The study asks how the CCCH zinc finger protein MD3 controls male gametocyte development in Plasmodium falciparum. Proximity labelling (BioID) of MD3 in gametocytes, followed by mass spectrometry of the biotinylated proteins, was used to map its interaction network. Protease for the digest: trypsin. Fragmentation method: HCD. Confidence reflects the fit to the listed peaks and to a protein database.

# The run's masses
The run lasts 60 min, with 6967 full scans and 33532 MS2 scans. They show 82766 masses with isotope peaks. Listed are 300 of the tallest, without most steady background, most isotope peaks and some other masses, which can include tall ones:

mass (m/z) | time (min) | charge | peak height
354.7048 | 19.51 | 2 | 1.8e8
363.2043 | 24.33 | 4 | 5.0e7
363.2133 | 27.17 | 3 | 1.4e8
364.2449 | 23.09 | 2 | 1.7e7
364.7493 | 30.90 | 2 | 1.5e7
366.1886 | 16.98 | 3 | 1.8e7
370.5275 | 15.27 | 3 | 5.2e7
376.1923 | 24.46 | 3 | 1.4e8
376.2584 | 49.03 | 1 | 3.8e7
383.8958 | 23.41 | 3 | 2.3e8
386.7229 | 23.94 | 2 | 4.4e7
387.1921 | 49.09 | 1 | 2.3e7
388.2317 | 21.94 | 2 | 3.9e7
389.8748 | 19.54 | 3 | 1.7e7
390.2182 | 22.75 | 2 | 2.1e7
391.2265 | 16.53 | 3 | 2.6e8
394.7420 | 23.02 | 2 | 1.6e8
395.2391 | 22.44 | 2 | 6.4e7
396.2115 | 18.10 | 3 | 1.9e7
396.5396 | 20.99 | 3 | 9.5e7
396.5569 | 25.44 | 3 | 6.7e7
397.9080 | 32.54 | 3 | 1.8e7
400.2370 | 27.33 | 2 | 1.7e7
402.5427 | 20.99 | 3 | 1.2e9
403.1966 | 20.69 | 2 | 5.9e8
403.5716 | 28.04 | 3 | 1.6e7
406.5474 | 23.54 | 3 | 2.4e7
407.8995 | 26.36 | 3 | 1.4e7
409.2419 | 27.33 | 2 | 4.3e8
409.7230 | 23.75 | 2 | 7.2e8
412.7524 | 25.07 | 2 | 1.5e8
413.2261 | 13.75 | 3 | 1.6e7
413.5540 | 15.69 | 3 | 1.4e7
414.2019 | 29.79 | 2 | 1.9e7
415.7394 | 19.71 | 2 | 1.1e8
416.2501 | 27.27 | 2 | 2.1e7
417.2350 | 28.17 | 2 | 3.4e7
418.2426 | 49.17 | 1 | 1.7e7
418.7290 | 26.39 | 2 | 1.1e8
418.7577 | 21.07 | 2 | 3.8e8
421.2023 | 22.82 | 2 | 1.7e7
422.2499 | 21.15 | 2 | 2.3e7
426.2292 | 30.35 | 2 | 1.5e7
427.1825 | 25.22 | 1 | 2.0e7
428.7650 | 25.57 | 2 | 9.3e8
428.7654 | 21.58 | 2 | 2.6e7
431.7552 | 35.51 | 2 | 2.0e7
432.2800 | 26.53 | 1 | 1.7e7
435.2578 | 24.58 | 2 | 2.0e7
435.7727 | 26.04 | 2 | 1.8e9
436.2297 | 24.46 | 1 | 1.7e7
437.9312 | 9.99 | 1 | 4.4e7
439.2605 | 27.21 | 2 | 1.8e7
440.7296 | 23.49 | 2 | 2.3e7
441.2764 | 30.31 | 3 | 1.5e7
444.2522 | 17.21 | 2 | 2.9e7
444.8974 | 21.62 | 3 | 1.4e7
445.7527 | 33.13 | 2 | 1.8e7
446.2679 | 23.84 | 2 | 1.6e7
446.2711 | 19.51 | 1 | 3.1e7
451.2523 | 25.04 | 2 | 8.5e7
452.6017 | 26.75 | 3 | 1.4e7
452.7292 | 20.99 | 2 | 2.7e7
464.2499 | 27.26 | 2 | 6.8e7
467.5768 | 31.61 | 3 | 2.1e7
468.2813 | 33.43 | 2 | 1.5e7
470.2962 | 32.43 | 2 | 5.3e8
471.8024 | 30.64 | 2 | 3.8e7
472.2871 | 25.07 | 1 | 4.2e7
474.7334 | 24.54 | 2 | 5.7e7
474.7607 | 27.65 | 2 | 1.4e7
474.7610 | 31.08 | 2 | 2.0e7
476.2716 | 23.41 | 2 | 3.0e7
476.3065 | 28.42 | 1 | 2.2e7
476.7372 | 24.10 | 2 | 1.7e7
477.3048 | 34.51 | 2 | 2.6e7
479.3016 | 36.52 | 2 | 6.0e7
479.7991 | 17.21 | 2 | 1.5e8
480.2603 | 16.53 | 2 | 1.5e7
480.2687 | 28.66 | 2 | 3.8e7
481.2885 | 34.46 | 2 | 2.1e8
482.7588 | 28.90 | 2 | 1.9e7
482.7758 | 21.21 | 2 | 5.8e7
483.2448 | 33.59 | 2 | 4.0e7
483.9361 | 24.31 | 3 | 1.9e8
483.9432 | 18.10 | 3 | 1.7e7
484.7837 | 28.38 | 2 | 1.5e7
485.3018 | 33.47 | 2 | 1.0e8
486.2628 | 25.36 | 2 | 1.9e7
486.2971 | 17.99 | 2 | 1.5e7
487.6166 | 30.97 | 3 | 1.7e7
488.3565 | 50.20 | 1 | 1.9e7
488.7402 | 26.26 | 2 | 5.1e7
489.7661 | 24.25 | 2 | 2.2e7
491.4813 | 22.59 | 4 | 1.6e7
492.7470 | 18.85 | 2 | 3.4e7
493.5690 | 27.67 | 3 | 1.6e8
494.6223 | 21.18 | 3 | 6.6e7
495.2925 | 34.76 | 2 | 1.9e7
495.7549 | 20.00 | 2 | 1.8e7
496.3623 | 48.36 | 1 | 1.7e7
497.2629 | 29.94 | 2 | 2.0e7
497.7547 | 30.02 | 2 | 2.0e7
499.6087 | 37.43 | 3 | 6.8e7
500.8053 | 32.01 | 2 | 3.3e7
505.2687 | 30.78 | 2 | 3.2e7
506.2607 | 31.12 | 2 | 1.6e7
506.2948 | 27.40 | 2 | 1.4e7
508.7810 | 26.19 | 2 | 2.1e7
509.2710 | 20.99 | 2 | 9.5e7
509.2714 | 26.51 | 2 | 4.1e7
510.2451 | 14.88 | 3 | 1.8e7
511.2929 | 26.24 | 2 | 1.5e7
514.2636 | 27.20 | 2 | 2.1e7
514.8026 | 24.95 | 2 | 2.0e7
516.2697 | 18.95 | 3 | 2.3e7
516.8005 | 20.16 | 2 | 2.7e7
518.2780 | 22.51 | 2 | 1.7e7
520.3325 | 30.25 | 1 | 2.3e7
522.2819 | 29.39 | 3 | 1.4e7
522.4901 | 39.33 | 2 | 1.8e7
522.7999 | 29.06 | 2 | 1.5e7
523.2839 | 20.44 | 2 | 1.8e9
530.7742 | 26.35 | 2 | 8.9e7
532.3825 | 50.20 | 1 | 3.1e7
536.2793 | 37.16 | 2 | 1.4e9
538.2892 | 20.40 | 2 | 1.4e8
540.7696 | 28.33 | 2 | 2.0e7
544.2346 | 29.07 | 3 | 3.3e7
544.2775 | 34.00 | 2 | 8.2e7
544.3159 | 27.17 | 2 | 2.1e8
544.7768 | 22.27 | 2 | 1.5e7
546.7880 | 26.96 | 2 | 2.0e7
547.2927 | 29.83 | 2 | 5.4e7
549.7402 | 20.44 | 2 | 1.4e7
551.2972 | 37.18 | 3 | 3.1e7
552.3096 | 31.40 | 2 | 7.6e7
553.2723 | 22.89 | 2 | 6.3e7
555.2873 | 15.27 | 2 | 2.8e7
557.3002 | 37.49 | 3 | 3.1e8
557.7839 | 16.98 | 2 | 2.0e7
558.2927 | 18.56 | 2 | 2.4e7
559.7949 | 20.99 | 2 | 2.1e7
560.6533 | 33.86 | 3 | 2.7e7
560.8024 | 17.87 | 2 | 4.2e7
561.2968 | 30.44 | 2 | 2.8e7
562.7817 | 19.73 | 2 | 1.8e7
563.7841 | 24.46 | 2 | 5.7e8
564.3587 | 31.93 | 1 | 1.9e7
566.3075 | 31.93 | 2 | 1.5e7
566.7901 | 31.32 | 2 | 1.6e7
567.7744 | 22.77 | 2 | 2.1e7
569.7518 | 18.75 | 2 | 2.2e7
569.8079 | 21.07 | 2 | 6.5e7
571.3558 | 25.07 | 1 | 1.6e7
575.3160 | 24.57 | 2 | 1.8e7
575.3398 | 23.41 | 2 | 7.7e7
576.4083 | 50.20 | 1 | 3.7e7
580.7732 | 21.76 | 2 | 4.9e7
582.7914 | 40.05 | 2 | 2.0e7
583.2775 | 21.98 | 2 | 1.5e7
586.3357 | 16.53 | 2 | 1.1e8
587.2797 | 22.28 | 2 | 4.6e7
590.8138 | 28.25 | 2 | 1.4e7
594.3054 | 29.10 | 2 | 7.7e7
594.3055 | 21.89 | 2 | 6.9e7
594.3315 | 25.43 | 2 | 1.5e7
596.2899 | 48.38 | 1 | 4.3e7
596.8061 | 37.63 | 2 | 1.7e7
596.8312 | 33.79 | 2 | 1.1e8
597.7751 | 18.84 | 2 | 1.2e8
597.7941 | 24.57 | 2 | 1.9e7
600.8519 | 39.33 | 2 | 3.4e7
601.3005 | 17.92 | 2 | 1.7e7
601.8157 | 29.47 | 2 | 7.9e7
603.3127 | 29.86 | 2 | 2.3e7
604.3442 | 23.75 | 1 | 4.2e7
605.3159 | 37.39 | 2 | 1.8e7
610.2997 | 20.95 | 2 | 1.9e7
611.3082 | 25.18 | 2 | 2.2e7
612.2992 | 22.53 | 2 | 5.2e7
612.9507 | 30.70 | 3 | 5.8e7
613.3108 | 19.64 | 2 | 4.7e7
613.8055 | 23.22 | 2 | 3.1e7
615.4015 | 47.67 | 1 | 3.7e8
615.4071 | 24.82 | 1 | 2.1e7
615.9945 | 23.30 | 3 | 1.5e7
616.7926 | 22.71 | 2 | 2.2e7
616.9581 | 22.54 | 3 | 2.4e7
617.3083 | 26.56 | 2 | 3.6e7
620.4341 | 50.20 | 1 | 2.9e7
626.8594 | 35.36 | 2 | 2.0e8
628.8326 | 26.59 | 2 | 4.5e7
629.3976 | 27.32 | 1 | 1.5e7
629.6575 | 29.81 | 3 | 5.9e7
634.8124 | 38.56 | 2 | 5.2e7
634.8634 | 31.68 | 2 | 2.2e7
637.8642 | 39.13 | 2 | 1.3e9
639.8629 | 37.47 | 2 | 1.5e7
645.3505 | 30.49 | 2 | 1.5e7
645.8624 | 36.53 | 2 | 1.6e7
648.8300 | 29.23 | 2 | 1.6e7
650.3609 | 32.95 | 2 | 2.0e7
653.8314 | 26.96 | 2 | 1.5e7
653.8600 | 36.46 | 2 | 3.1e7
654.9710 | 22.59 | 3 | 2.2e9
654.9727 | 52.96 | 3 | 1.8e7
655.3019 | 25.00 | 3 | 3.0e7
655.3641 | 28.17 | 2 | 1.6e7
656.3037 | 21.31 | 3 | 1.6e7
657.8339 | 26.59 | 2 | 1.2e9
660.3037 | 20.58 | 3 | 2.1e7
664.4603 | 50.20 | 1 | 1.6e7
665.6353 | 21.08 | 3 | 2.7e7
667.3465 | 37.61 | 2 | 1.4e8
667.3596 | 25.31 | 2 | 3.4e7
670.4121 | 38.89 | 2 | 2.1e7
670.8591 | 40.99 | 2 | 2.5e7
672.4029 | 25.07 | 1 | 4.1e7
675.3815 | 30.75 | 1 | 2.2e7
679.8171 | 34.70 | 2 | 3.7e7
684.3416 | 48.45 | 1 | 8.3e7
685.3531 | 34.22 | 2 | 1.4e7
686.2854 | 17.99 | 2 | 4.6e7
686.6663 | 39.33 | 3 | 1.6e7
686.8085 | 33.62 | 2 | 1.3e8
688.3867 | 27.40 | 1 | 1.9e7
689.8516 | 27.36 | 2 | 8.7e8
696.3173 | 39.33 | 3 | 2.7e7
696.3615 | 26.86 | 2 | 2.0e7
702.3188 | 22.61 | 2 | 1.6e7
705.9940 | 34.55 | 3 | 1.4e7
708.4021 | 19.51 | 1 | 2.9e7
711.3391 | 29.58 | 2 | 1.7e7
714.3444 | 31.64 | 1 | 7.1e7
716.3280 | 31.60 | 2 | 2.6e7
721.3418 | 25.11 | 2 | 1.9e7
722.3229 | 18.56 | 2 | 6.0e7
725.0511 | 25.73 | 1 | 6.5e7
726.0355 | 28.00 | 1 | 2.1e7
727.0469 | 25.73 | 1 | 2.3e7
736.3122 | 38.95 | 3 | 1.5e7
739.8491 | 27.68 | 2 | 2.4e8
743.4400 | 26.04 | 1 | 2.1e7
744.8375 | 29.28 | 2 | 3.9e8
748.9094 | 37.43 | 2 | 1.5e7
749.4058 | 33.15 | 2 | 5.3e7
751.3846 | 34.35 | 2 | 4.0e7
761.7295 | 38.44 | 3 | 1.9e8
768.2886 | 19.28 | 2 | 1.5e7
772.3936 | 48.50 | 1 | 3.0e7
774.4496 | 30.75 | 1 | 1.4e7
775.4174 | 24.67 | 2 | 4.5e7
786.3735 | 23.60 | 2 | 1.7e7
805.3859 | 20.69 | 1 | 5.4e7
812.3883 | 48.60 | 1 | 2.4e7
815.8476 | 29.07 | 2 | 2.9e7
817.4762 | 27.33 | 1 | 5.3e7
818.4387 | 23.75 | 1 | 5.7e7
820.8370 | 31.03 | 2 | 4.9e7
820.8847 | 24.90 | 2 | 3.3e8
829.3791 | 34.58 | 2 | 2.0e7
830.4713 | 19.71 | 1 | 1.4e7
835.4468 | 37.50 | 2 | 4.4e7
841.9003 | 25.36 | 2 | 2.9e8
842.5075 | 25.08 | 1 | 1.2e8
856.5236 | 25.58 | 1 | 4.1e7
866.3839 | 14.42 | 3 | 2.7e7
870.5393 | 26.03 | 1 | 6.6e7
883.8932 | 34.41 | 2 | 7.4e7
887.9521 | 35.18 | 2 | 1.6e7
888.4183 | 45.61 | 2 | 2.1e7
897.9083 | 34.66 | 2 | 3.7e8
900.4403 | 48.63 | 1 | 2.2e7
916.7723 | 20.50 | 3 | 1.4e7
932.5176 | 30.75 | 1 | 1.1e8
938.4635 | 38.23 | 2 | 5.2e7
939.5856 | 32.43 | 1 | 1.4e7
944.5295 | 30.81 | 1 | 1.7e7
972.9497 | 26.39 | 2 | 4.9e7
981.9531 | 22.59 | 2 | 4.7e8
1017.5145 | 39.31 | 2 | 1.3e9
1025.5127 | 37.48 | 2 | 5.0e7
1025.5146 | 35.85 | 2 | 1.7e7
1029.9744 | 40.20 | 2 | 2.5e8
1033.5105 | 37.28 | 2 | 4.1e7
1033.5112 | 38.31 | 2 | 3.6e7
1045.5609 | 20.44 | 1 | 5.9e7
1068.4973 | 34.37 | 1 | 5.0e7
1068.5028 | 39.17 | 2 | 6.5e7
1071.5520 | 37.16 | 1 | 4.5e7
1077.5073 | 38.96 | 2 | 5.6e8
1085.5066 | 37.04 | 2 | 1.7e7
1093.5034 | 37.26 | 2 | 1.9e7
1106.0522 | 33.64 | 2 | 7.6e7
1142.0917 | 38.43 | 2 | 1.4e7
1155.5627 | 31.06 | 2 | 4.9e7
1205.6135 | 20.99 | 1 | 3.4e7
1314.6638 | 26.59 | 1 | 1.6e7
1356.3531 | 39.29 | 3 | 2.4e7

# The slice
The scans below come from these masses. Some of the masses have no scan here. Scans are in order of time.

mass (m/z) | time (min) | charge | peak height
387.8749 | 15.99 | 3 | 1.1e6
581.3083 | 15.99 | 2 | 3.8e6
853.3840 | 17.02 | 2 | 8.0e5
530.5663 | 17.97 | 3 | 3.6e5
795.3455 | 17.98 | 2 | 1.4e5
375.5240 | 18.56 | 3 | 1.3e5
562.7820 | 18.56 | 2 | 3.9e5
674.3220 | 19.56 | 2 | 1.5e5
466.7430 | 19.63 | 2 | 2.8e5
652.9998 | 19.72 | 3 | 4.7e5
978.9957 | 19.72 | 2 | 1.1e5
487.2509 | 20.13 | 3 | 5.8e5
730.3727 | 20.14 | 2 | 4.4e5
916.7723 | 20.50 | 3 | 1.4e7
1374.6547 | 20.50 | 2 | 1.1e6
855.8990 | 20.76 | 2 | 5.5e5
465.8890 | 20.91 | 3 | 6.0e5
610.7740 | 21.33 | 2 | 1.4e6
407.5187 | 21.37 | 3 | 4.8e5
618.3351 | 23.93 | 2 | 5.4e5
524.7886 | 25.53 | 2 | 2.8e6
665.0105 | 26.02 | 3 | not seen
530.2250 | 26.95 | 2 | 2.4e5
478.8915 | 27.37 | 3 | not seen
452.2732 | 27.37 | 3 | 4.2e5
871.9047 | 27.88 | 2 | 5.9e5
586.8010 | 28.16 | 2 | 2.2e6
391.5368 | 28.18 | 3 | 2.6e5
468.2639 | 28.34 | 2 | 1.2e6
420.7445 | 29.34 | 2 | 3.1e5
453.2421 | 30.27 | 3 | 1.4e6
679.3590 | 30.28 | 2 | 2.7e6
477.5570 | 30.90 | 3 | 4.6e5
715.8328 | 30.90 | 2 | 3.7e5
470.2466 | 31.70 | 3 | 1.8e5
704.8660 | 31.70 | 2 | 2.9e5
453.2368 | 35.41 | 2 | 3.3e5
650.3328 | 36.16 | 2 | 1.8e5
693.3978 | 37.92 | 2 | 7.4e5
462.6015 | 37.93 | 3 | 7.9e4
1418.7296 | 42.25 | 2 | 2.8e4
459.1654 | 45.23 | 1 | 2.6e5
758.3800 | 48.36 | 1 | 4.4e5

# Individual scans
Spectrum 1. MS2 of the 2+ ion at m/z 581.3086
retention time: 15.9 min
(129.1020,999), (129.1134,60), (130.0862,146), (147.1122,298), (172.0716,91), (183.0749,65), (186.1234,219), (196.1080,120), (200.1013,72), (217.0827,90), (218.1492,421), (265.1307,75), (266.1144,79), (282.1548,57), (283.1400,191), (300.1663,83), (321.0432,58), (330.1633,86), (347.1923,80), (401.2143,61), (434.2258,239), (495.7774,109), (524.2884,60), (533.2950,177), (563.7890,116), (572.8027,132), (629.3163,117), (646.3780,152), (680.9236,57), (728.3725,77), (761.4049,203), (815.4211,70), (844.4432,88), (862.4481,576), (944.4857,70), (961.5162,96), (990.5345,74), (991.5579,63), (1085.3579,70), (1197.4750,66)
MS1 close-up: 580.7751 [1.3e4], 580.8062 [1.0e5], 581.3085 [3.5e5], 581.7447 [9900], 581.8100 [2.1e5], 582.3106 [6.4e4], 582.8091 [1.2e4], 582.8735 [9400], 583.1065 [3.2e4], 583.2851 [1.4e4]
What it could be:
  NGKTDIVSEAK [near certain]
Annotation: y_1-H2O = 129.10 | y_1-NH3 = 130.09 | y_1 = 147.11 | b_2 = 172.07 | internal GK = 186.12 | internal TD = 217.08 | y_2 = 218.15 | b_3-H2O = 282.15 | b_3-NH3 = 283.14 | b_3 = 300.17 | y_3-NH3 = 330.16 | y_3 = 347.19 | b_4 = 401.21 | y_4 = 434.23 | y_9++ = 495.78 | y_10++ = 524.29 | y_5 = 533.30 | prec-NH3++ = 572.80 | b_6 = 629.32 | y_6 = 646.38 | y_7 = 761.40 | b_8 = 815.42 | y_8-H2O = 844.44 | y_8 = 862.45 | y_9 = 990.53

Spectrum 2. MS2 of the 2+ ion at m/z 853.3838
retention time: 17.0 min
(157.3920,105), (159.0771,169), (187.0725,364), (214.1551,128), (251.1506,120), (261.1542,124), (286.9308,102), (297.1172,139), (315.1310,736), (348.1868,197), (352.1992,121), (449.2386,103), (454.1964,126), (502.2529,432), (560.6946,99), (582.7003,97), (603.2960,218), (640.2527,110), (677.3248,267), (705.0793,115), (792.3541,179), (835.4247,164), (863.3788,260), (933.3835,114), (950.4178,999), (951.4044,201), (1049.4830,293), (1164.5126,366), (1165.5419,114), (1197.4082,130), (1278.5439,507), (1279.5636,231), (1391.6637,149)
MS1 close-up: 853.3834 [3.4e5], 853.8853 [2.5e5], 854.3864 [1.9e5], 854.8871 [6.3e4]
What it could be:
  GEQLNDVSADNNTSNK [near certain]
Annotation: a_2 = 159.08 | b_2 = 187.07 | y_2 = 261.15 | b_3-H2O = 297.12 | b_3 = 315.13 | y_3 = 348.19 | y_4 = 449.24 | b_6-NH3 = 640.25 | y_6 = 677.32 | y_7 = 792.35 | y_8 = 863.38 | y_9-NH3 = 933.38 | y_9 = 950.42 | y_10 = 1049.48 | y_11 = 1164.51 | y_12 = 1278.54 | y_13 = 1391.66

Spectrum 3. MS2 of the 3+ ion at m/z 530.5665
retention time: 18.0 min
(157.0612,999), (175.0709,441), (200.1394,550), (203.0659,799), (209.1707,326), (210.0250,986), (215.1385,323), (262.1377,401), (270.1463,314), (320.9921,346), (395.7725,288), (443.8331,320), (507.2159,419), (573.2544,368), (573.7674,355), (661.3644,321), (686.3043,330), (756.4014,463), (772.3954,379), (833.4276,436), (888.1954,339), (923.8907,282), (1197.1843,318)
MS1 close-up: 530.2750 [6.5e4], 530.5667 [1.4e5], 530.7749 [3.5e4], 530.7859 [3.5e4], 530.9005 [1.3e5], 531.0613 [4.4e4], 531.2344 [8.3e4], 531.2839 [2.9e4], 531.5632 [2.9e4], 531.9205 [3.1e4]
What it could be:
  SDELNSSHNVMNDK [very likely]
Annotation: a_2 = 175.07 | b_2 = 203.07 | y_2 = 262.14 | y_4 = 507.22 | y_10++ = 573.25

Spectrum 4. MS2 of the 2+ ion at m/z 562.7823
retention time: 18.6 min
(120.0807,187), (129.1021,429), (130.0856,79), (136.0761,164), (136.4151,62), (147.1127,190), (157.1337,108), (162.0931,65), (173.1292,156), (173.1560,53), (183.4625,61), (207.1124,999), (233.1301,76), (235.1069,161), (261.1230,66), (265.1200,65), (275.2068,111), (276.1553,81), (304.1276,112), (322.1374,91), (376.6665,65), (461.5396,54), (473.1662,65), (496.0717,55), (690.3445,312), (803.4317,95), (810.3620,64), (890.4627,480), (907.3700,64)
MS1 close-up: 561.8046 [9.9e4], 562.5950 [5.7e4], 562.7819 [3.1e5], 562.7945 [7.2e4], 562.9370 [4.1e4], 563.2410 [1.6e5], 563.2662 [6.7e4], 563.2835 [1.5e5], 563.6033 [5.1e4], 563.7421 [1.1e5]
What it could be:
  SFSINGDEKK [near certain]
Annotation: imm. F = 120.08 | y_1-H2O = 129.10 | y_1-NH3 = 130.09 | y_1 = 147.11 | a_2 = 207.11 | b_2 = 235.11 | y_2 = 275.21 | b_3-H2O = 304.13 | b_3 = 322.14 | y_6 = 690.34 | y_7 = 803.43 | y_8 = 890.46

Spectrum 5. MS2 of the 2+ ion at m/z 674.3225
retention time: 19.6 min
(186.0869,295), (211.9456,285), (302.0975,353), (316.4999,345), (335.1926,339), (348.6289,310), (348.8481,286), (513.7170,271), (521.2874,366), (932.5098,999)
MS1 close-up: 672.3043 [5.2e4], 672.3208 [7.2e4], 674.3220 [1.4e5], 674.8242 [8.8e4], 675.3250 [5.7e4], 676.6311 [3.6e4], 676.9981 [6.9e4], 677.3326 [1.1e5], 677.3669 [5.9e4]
What it could be:
  EGDNPSNISVSTK [very likely]
Annotation: b_3 = 302.10 | y_3 = 335.19 | y_5 = 521.29 | y_9 = 932.51

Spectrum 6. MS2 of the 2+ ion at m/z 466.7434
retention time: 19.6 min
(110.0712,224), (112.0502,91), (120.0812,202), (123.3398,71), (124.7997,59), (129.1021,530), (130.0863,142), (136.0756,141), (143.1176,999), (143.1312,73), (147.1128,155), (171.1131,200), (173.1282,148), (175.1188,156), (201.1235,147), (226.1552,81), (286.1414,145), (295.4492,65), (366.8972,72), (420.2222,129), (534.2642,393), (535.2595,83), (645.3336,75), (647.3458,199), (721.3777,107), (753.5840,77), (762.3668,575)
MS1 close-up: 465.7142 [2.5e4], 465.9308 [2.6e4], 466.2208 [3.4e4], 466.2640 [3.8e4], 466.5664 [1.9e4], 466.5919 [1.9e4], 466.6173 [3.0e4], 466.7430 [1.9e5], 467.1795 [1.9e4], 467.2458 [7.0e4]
What it could be:
  GIDINSGTR [near certain]
Annotation: a_2 = 143.12 | b_2 = 171.11 | y_1 = 175.12 | b_3 = 286.14 | y_4 = 420.22 | y_5 = 534.26 | y_6 = 647.35 | y_7 = 762.37

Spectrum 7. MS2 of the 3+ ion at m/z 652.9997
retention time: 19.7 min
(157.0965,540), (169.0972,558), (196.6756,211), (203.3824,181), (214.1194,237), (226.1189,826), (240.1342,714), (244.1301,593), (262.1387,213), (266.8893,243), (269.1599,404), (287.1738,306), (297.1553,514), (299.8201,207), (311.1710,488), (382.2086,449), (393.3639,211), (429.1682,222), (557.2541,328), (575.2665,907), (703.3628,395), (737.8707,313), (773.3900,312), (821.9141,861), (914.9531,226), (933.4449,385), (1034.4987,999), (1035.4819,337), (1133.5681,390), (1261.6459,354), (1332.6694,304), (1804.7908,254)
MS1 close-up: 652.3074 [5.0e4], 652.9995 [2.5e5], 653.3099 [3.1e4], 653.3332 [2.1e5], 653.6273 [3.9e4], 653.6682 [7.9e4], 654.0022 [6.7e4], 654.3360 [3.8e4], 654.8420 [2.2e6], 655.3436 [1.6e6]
What it could be:
  VGSAPAAAAQVTTEKPSEDK [near certain]
Annotation: b_2 = 157.10 | internal AP = 169.10 | internal AAA = 214.12 | b_3-H2O = 226.12 | internal APA = 240.13 | b_3 = 244.13 | y_2 = 262.14 | b_4-H2O = 297.16 | internal APAA = 311.17 | internal PAAAA = 382.21 | y_5-H2O = 557.25 | y_5 = 575.27 | y_6 = 703.36 | y_14++ = 737.87 | y_15++ = 773.39 | y_16++ = 821.91 | y_8 = 933.44 | y_9 = 1034.50 | y_10 = 1133.57 | y_11 = 1261.65 | y_12 = 1332.67

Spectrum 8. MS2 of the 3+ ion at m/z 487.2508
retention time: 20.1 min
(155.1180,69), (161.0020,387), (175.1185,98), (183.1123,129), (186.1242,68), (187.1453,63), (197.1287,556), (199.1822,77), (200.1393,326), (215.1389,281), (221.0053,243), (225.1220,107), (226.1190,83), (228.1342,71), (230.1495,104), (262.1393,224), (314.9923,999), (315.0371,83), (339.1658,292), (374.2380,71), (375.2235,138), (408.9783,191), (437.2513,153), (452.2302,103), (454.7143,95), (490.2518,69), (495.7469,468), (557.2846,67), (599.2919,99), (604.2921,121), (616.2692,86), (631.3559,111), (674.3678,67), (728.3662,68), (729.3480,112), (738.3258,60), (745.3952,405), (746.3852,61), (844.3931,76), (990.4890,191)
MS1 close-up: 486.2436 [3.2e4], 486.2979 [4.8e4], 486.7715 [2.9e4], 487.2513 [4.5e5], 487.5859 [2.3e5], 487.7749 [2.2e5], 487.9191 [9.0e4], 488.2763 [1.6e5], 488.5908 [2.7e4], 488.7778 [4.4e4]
What it could be:
  ELNISGNKNDIDK [near certain]
Annotation: a_2 = 215.14 | b_2-H2O = 225.12 | y_2 = 262.14 | b_3-H2O = 339.17 | y_3 = 375.22 | y_8++ = 452.23 | y_4 = 490.25 | y_9++ = 495.75 | y_5 = 604.29 | b_7 = 728.37 | y_9 = 990.49

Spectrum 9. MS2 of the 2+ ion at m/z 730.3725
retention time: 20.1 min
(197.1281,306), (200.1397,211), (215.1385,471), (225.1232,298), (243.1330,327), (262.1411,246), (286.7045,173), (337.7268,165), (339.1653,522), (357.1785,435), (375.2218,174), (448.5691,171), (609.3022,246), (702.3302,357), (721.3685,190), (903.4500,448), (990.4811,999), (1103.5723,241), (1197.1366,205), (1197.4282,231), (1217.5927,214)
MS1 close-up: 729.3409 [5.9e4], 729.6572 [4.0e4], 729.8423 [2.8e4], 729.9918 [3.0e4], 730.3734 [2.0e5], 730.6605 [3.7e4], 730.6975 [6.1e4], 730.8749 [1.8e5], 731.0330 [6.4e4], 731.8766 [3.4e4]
Same neutral mass as scan 8, at another charge and at about the same time. The peaks in common include scan 8's y_2, y_3 and y_9.
What it could be:
  ELNISGNKNDIDK [near certain]
Annotation: a_2 = 215.14 | b_2-H2O = 225.12 | b_2 = 243.13 | y_2 = 262.14 | b_3-H2O = 339.17 | b_3 = 357.18 | y_3 = 375.22 | y_11++ = 609.30 | prec-H2O++ = 721.37 | y_8 = 903.45 | y_9 = 990.48 | y_10 = 1103.57 | y_11 = 1217.59

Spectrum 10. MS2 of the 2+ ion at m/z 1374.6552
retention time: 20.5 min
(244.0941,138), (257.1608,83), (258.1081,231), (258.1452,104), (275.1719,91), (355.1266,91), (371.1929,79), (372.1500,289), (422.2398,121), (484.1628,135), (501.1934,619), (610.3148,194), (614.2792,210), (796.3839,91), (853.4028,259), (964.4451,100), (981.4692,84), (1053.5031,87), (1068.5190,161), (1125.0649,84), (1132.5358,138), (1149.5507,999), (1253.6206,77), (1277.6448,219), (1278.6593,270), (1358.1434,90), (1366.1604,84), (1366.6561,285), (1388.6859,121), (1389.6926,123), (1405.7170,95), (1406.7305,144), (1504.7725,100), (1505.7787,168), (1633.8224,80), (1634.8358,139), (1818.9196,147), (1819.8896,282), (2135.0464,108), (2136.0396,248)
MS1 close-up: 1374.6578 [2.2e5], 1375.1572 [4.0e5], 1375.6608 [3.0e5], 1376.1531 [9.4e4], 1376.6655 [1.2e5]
What it could be:
  NEQEISTQGQEVQKPAQGGESTFQK [near certain]
Annotation: b_2 = 244.09 | y_2-H2O = 257.16 | internal EQ = 258.11 | y_2-NH3 = 258.15 | y_2 = 275.17 | b_3-NH3 = 355.13 | internal QEI = 371.19 | b_3 = 372.15 | y_3 = 422.24 | b_4-NH3 = 484.16 | b_4 = 501.19 | y_5 = 610.31 | b_5 = 614.28 | y_7 = 796.38 | y_8 = 853.40 | y_9-NH3 = 964.45 | y_9 = 981.47 | y_11-NH3 = 1132.54 | y_11 = 1149.55 | y_12 = 1277.64 | y_12 iso1 = 1278.66 | prec-NH3++ = 1366.16 | y_13-NH3 = 1388.69 | y_13-NH3 iso1 = 1389.69 | y_13 = 1405.72 | y_13 iso1 = 1406.73 | y_14 = 1504.77 | y_14 iso1 = 1505.78 | y_15 = 1633.82 | y_15 iso1 = 1634.84 | y_17 = 1818.92 | y_20 = 2135.05 | y_20 iso1 = 2136.04

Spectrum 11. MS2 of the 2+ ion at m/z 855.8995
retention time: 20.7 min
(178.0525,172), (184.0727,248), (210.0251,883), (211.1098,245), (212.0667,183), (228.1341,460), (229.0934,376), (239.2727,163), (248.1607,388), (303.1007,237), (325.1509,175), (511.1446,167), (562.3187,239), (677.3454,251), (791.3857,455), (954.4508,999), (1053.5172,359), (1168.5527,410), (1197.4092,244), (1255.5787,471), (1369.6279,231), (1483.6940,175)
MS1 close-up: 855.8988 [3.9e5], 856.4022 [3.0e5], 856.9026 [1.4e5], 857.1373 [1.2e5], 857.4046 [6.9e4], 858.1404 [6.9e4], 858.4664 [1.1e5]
What it could be:
  INNNSDVYNDNSITK [near certain]
Annotation: b_2-NH3 = 211.11 | b_2 = 228.13 | internal NN = 229.09 | y_2 = 248.16 | b_3-NH3 = 325.15 | y_5 = 562.32 | y_6 = 677.35 | y_7 = 791.39 | y_8 = 954.45 | y_9 = 1053.52 | y_10 = 1168.55 | y_11 = 1255.58 | y_12 = 1369.63

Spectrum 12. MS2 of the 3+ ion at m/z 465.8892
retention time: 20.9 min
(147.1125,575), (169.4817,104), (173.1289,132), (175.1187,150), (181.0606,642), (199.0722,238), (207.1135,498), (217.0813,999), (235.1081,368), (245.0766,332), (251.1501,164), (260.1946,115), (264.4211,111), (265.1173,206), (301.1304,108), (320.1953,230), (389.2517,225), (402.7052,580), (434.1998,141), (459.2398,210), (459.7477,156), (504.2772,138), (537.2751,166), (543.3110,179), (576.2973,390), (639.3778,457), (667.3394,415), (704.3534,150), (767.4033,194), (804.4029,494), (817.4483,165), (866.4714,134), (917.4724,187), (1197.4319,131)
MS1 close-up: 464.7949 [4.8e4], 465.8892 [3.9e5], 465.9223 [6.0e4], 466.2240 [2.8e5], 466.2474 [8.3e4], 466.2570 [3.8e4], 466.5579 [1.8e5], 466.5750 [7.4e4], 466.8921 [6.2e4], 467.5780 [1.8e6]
What it could be:
  DESFIHYDNKK [near certain]
Annotation: y_1 = 147.11 | internal SF-CO = 207.11 | a_2 = 217.08 | internal SF = 235.11 | b_2 = 245.08 | internal IH = 251.15 | internal HY = 301.13 | y_3 = 389.25 | y_6++ = 402.71 | y_7++ = 459.24 | y_4 = 504.28 | y_9++ = 576.30 | y_5 = 667.34 | y_6 = 804.40 | y_7 = 917.47

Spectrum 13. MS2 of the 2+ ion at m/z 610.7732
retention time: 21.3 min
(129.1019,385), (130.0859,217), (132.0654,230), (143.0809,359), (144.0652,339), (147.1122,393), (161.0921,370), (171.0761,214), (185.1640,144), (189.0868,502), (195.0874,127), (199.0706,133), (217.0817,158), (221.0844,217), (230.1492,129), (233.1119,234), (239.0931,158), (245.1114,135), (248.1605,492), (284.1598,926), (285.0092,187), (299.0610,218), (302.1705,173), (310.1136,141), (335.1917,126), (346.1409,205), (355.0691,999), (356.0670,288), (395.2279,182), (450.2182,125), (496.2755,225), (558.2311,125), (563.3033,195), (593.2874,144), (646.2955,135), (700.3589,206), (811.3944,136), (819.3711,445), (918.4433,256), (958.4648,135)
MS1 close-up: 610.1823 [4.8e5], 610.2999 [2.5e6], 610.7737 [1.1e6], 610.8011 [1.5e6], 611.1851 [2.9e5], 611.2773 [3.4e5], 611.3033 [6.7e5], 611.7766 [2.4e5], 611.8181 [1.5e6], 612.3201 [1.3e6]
What it could be:
  EDEFHIDSTK [near certain]
Annotation: y_1-H2O = 129.10 | y_1-NH3 = 130.09 | y_1 = 147.11 | a_2 = 217.08 | y_2-H2O = 230.15 | y_2 = 248.16 | y_3 = 335.19 | y_4 = 450.22 | y_5 = 563.30 | y_6 = 700.36 | y_8-H2O = 958.46

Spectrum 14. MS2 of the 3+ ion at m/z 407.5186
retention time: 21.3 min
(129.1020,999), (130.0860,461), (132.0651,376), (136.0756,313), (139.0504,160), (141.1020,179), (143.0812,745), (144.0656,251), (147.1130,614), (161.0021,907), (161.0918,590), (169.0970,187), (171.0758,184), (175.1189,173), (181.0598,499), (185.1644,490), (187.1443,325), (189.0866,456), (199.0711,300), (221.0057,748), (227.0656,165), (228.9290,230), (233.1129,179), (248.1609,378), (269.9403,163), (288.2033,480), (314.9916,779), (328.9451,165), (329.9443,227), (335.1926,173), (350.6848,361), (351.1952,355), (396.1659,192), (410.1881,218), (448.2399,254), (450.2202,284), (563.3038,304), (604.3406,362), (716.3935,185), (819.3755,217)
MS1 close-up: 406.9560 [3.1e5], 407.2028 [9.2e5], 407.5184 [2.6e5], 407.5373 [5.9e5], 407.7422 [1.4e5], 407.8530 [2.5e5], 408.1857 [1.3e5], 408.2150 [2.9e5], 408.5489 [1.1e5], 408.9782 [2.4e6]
Same neutral mass as scan 13, at another charge and at about the same time. Recurring here: that scan's y_1, y_2, y_3, y_4 and y_5.
What it could be:
  EDEFHIDSTK [near certain]
Annotation: y_1-H2O = 129.10 | y_1-NH3 = 130.09 | y_1 = 147.11 | b_2-H2O = 227.07 | y_2 = 248.16 | y_3 = 335.19 | y_6++ = 350.68 | y_4 = 450.22 | y_5 = 563.30

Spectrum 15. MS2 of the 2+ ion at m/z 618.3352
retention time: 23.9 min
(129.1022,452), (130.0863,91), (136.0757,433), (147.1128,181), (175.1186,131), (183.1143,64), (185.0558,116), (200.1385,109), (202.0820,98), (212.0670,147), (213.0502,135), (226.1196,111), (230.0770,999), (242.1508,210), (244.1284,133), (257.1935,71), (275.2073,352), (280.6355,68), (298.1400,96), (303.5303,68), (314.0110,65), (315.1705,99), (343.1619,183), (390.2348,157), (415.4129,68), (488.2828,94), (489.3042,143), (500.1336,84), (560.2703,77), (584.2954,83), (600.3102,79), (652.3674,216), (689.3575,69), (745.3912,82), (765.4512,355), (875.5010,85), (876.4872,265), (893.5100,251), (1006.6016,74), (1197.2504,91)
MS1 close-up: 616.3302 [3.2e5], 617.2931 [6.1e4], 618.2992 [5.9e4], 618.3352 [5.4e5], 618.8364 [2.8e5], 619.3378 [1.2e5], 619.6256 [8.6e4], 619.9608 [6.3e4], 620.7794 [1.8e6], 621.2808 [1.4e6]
What it could be:
  DNIQLYVDKK [near certain]
Annotation: y_1-H2O = 129.10 | y_1-NH3 = 130.09 | imm. Y = 136.08 | y_1 = 147.11 | a_2 = 202.08 | b_2-H2O = 212.07 | b_2-NH3 = 213.05 | b_2 = 230.08 | internal IQ = 242.15 | internal DK = 244.13 | y_2 = 275.21 | a_3 = 315.17 | b_3 = 343.16 | y_3 = 390.23 | y_4 = 489.30 | y_5 = 652.37 | y_6 = 765.45 | y_7-H2O = 875.50 | y_7-NH3 = 876.49 | y_7 = 893.51 | y_8 = 1006.60

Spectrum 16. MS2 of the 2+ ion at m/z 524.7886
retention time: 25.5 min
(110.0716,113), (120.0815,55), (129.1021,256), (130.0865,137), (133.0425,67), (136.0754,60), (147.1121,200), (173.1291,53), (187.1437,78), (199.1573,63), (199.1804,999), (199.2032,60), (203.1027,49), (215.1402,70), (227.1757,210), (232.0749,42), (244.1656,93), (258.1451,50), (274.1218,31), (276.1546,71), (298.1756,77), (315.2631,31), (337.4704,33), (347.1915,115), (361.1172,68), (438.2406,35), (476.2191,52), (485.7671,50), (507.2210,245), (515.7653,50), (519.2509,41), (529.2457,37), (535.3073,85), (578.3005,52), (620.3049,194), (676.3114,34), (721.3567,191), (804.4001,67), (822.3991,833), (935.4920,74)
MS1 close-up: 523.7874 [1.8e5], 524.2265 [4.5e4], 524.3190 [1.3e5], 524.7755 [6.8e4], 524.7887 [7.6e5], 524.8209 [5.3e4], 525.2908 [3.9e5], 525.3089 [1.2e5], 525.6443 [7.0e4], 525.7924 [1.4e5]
What it could be:
  LITTLC[+57.0215]AEK [near certain]
Annotation: y_1-H2O = 129.10 | y_1-NH3 = 130.09 | imm. C(cam) = 133.04 | y_1 = 147.11 | internal IT-CO = 187.14 | a_2 = 199.18 | internal TT = 203.10 | internal IT = 215.14 | b_2 = 227.18 | internal C[+57.0215]A = 232.07 | y_2-H2O = 258.15 | internal LC[+57.0215] = 274.12 | y_2 = 276.15 | y_3 = 347.19 | internal C[+57.0215]AE = 361.12 | internal TTLC[+57.0215] = 476.22 | y_4 = 507.22 | y_5 = 620.30 | y_6 = 721.36 | y_7 = 822.40 | y_8 = 935.49

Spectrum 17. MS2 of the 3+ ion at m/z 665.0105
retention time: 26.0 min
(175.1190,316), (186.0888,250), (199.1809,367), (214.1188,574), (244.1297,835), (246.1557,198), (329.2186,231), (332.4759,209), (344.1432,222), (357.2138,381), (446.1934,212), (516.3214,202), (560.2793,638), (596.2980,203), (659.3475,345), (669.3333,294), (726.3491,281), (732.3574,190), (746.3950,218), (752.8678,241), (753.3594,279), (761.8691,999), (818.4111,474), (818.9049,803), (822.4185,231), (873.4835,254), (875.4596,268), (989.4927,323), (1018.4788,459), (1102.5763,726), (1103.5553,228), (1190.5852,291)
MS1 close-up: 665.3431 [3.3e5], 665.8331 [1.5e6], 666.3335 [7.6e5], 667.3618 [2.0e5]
What it could be:
  SGVIIANFSDDKNDKVNR with an M+1 precursor [near certain]
Annotation: y_1 = 175.12 | internal AN = 186.09 | internal VN = 214.12 | b_3 = 244.13 | a_4 = 329.22 | b_4 = 357.21 | y_4 = 516.32 | y_11++ = 669.33 | y_12++ = 726.35 | y_13-H2O++ = 752.87 | y_13-NH3++ = 753.36 | y_13++ = 761.87 | y_14++ = 818.41 | y_7 = 873.48 | y_9 = 1103.56 | y_10 = 1190.59

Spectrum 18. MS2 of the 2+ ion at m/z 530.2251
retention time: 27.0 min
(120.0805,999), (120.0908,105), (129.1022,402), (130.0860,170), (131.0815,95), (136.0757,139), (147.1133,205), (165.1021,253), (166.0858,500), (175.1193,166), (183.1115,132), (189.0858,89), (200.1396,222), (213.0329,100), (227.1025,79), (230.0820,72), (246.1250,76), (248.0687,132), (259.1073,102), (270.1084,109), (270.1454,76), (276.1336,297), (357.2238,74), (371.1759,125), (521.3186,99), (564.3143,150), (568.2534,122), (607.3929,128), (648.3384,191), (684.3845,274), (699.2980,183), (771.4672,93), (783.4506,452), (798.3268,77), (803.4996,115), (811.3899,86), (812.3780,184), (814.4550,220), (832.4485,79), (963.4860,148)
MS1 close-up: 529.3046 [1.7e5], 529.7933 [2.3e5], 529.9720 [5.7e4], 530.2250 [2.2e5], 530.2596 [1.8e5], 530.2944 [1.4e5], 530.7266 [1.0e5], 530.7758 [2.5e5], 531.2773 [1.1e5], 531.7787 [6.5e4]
What it could be:
  SC[+57.0215]LMNC[+57.0215]FK [very likely]
Annotation: imm. F = 120.08 | y_1-H2O = 129.10 | y_1-NH3 = 130.09 | y_1 = 147.11 | b_2 = 248.07 | y_4 = 568.25 | y_5 = 699.30 | y_6 = 812.38

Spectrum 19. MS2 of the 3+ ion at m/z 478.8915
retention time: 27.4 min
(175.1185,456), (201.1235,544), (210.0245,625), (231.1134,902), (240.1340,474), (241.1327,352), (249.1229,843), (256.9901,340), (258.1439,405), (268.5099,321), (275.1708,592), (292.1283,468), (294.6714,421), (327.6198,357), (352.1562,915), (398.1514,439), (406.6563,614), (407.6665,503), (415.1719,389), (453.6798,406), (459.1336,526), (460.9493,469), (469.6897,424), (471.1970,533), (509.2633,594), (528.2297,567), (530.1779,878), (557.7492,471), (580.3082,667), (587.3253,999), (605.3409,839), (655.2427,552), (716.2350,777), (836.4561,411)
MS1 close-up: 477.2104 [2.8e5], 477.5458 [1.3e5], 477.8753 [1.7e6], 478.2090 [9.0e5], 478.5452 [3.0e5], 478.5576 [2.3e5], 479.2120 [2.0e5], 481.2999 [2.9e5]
What it could be: unassigned

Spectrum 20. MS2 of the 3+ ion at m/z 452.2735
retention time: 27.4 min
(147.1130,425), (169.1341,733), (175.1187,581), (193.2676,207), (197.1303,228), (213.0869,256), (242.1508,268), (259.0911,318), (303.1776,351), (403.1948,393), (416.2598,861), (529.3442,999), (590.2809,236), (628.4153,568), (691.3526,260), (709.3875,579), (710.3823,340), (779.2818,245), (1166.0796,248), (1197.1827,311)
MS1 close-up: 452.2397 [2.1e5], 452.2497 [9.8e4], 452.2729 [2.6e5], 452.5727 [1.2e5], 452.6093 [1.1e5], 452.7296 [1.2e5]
What it could be:
  EEIQKVVILQR [near certain]
Annotation: y_1 = 175.12 | internal IQ = 242.15 | b_2 = 259.09 | y_2 = 303.18 | y_3 = 416.26 | y_4 = 529.34 | y_5 = 628.42 | b_6-H2O = 709.39

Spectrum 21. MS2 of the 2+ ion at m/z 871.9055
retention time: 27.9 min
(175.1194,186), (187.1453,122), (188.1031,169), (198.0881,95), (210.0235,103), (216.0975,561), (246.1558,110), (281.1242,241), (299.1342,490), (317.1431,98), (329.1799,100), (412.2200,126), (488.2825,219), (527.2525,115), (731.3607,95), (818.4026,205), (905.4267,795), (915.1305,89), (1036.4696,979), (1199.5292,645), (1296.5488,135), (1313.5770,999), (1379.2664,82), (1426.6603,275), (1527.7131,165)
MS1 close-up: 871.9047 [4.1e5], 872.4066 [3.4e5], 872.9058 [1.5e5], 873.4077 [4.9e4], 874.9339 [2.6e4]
What it could be:
  NTTLNYMSSNEELAR [near certain]
Annotation: y_1 = 175.12 | a_2 = 188.10 | b_2-H2O = 198.09 | b_2 = 216.10 | y_2 = 246.16 | b_3-H2O = 299.13 | b_3 = 317.14 | internal TLN = 329.18 | b_4-H2O = 412.22 | y_4 = 488.28 | b_5-NH3 = 527.25 | y_6 = 731.36 | y_7 = 818.40 | y_8 = 905.43 | y_9 = 1036.47 | y_10 = 1199.53 | y_11-NH3 = 1296.55 | y_11 = 1313.58 | y_12 = 1426.66 | y_13 = 1527.71

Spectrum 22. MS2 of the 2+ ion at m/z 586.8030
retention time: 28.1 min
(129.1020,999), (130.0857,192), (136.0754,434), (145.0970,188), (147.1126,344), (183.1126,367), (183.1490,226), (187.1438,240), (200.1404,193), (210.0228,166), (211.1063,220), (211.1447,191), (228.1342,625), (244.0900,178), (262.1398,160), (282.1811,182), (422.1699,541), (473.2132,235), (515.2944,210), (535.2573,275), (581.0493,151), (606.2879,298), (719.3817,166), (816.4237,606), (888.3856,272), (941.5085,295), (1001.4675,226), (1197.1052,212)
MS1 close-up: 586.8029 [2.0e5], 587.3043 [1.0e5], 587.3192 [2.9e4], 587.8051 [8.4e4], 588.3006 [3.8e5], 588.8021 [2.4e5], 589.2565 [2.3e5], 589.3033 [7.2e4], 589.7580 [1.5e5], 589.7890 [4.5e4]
What it could be:
  LNEPLALC[+57.0215]DK [near certain]
Annotation: y_1-H2O = 129.10 | y_1-NH3 = 130.09 | y_1 = 147.11 | internal PL-CO = 183.15 | a_2 = 200.14 | b_2-NH3 = 211.11 | internal PL = 211.14 | b_2 = 228.13 | y_2 = 262.14 | internal PLA = 282.18 | y_3 = 422.17 | y_4 = 535.26 | y_5 = 606.29 | y_6 = 719.38 | y_7 = 816.42

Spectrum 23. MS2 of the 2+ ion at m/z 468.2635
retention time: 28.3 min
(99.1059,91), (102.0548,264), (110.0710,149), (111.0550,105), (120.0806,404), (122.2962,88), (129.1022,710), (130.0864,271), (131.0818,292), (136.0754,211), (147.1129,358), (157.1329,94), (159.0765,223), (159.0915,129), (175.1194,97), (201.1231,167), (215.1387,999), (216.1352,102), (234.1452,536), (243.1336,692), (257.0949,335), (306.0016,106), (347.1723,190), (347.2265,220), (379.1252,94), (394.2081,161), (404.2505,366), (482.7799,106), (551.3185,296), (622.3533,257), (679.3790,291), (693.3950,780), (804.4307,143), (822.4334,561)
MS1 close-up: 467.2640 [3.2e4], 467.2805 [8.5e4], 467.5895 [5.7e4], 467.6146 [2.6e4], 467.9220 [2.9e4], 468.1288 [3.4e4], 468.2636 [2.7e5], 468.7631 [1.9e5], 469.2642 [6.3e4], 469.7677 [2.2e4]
What it could be:
  IEAAFGLSK [near certain]
Annotation: imm. E = 102.05 | imm. F = 120.08 | y_1-H2O = 129.10 | y_1-NH3 = 130.09 | y_1 = 147.11 | internal LS = 201.12 | a_2 = 215.14 | y_2-H2O = 216.14 | y_2 = 234.15 | b_2 = 243.13 | internal AAFG = 347.17 | y_3 = 347.23 | y_4 = 404.25 | y_5 = 551.32 | y_6 = 622.35 | y_7 = 693.40 | y_8-H2O = 804.43 | y_8 = 822.43

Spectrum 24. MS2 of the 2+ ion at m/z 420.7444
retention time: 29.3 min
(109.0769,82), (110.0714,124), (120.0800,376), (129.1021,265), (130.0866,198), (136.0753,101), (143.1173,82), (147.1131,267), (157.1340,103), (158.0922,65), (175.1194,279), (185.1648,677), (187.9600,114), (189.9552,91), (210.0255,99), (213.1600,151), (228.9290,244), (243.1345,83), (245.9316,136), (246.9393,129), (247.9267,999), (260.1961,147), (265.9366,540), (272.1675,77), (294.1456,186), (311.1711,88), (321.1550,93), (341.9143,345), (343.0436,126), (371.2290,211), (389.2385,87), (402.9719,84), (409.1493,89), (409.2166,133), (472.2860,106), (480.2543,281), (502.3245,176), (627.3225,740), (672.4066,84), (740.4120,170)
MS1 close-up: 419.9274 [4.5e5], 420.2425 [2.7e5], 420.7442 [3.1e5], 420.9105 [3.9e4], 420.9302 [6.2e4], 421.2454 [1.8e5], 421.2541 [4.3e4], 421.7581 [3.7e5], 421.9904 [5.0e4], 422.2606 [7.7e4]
What it could be: unassigned

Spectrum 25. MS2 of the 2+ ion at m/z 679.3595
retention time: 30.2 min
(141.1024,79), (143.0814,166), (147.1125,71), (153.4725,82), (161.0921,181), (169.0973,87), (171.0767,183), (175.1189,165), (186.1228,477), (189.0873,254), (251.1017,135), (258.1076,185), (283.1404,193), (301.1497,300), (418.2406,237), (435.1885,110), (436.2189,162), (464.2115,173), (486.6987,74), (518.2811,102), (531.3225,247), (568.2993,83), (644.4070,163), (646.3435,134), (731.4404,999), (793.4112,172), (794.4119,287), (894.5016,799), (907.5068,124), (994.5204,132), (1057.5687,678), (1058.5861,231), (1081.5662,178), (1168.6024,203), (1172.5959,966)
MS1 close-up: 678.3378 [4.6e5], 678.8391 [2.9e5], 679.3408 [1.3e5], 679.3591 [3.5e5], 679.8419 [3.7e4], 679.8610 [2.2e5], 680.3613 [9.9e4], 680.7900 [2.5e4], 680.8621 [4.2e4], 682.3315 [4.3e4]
What it could be:
  GKDYYSILGVSR [near certain]
Annotation: b_2-NH3 = 169.10 | y_1 = 175.12 | b_2 = 186.12 | internal YS = 251.10 | b_3-H2O = 283.14 | b_3 = 301.15 | y_4 = 418.24 | a_4 = 436.22 | b_4 = 464.21 | y_5 = 531.32 | y_6 = 644.41 | y_7 = 731.44 | y_8 = 894.50 | y_9 = 1057.57 | y_10 = 1172.60

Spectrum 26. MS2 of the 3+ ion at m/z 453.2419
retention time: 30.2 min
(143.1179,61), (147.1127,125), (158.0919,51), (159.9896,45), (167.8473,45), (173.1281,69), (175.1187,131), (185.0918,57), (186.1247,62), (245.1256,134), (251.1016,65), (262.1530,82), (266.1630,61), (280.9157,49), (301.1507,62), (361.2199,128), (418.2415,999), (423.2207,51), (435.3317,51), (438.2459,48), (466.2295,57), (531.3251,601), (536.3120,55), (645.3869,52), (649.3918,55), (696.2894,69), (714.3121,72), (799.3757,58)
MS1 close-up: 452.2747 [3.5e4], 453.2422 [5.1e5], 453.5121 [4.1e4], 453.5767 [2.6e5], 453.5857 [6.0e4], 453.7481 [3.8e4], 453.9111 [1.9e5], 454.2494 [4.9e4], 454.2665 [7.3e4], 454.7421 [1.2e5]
The same neutral mass as scan 25, at another charge and at about the same time. The peaks in common include that scan's b_2, b_3, y_1, y_4 and y_5.
What it could be:
  GKDYYSILGVSR [near certain]
Annotation: y_1-NH3 = 158.09 | y_1 = 175.12 | b_2 = 186.12 | y_2-NH3 = 245.13 | internal YS = 251.10 | y_2 = 262.15 | y_5++ = 266.16 | b_3 = 301.15 | y_3 = 361.22 | y_4 = 418.24 | y_5 = 531.33 | b_6-H2O = 696.29 | b_6 = 714.31

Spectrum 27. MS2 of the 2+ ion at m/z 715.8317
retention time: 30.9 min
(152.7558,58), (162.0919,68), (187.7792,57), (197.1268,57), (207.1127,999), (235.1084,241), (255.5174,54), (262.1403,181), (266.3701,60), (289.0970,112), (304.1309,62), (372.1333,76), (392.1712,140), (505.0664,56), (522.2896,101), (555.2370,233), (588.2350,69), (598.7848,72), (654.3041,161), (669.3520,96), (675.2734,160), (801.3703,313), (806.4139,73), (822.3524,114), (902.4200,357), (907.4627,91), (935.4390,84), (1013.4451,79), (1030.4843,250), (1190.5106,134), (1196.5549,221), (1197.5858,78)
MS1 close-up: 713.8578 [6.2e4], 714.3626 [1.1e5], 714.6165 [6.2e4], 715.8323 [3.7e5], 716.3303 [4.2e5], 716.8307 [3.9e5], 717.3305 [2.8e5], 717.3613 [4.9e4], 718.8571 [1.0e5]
What it could be:
  SFSSDTHFFIDK [near certain]
Annotation: a_2 = 207.11 | b_2 = 235.11 | y_2 = 262.14 | b_3-H2O = 304.13 | y_4 = 522.29 | y_10++ = 598.78 | y_5 = 669.35 | y_6 = 806.41 | y_7 = 907.46 | y_10 = 1196.55

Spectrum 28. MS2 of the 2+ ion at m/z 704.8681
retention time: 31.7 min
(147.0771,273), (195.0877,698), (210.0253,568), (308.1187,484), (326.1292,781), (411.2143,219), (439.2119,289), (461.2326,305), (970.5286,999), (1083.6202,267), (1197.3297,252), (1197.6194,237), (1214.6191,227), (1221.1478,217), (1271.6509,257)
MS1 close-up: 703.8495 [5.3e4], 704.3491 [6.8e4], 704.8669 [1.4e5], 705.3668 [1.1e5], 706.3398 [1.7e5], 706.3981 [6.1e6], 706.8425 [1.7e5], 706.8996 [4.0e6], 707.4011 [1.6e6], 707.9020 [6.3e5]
What it could be:
  HGMLPGLLEGQEK [very likely]
Annotation: b_2 = 195.09 | b_3-H2O = 308.12 | b_3 = 326.13 | a_4 = 411.21 | b_4 = 439.21 | y_4 = 461.23 | y_9 = 970.53 | y_10 = 1083.62 | y_11-NH3 = 1197.62 | y_12 = 1271.65

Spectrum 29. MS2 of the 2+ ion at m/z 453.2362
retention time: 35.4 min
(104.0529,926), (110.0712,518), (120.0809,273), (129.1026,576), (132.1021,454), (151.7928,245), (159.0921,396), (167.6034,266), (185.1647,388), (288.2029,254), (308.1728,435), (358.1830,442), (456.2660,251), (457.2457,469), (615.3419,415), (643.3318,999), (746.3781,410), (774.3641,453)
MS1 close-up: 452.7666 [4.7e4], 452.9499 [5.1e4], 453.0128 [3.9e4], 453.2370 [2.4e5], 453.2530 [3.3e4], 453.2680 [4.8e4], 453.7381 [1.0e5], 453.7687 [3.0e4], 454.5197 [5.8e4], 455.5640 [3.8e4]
What it could be:
  SNRVWML [very likely]
Annotation: imm. M = 104.05 | y_1 = 132.10 | imm. W = 159.09 | b_3 = 358.18 | b_4 = 457.25 | b_5 = 643.33 | a_6 = 746.38 | b_6 = 774.36

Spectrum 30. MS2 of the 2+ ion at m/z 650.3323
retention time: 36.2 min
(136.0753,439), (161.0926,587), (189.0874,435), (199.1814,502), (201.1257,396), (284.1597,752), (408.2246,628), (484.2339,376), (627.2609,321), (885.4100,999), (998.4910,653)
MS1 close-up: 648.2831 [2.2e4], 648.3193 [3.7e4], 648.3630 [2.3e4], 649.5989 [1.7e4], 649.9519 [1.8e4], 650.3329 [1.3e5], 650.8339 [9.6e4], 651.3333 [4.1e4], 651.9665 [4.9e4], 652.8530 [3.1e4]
What it could be:
  TSLIDNTFFNK [very likely]
Annotation: a_2 = 161.09 | b_2 = 189.09 | b_3-H2O = 284.16 | y_3 = 408.22 | y_7 = 885.41 | y_8 = 998.49

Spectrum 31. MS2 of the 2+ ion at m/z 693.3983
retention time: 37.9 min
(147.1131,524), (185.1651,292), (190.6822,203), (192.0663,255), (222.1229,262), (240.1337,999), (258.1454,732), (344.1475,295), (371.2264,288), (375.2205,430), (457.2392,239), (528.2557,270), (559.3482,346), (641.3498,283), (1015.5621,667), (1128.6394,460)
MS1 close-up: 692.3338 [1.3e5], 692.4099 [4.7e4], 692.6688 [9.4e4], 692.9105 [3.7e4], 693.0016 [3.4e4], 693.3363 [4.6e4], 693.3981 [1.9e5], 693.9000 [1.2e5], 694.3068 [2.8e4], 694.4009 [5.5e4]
What it could be:
  EKIDDIIAIVEK [very likely]
Annotation: y_1 = 147.11 | b_2-H2O = 240.13 | b_2 = 258.15 | b_3 = 371.23 | y_3 = 375.22 | y_5 = 559.35 | y_9 = 1015.56 | y_10 = 1128.64

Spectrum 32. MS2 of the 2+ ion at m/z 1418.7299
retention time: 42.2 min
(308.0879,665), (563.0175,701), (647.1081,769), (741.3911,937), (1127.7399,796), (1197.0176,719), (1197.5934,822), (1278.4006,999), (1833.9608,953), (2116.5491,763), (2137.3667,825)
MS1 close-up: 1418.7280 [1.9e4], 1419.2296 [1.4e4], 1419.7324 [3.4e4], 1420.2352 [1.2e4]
What it could be:
  VPYPNGIVYPLPLTDIHNSLAADNDK [toss-up]
Annotation: b_7 = 741.39 | y_11 = 1197.59 | y_17 = 1833.96

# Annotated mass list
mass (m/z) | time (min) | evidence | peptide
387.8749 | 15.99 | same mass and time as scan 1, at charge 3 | NGKTDIVSEAK
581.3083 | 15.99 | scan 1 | NGKTDIVSEAK
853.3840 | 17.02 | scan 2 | GEQLNDVSADNNTSNK
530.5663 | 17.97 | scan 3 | SDELNSSHNVMNDK
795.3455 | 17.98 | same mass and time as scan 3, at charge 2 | SDELNSSHNVMNDK
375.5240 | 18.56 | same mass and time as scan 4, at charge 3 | SFSINGDEKK
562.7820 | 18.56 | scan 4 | SFSINGDEKK
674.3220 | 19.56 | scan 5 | EGDNPSNISVSTK
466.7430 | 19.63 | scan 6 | GIDINSGTR
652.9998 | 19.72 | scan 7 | VGSAPAAAAQVTTEKPSEDK
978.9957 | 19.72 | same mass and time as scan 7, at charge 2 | VGSAPAAAAQVTTEKPSEDK
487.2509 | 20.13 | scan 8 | ELNISGNKNDIDK
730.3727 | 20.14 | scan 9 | ELNISGNKNDIDK
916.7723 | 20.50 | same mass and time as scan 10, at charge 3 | NEQEISTQGQEVQKPAQGGESTFQK
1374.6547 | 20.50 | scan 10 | NEQEISTQGQEVQKPAQGGESTFQK
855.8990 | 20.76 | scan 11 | INNNSDVYNDNSITK
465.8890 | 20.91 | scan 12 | DESFIHYDNKK
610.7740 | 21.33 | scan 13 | EDEFHIDSTK
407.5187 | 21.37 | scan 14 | EDEFHIDSTK
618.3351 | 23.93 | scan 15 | DNIQLYVDKK
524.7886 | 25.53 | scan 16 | LITTLC[+57.0215]AEK
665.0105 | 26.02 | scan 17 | SGVIIANFSDDKNDKVNR with an M+1 precursor
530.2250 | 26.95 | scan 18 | SC[+57.0215]LMNC[+57.0215]FK
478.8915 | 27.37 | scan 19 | unknown
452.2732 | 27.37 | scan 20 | EEIQKVVILQR
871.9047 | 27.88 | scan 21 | NTTLNYMSSNEELAR
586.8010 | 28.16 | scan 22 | LNEPLALC[+57.0215]DK
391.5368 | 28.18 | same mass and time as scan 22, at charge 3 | LNEPLALC[+57.0215]DK
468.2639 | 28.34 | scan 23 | IEAAFGLSK
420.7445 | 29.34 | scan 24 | unknown
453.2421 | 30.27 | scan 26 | GKDYYSILGVSR
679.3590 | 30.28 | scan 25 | GKDYYSILGVSR
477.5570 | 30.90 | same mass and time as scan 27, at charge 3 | SFSSDTHFFIDK
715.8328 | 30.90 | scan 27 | SFSSDTHFFIDK
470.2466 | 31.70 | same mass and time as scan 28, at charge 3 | HGMLPGLLEGQEK
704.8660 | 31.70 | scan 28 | HGMLPGLLEGQEK
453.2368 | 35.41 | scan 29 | SNRVWML
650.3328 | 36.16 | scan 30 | TSLIDNTFFNK
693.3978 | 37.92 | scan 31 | EKIDDIIAIVEK
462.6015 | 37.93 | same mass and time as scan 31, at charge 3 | EKIDDIIAIVEK
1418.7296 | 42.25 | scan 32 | VPYPNGIVYPLPLTDIHNSLAADNDK (uncertain)
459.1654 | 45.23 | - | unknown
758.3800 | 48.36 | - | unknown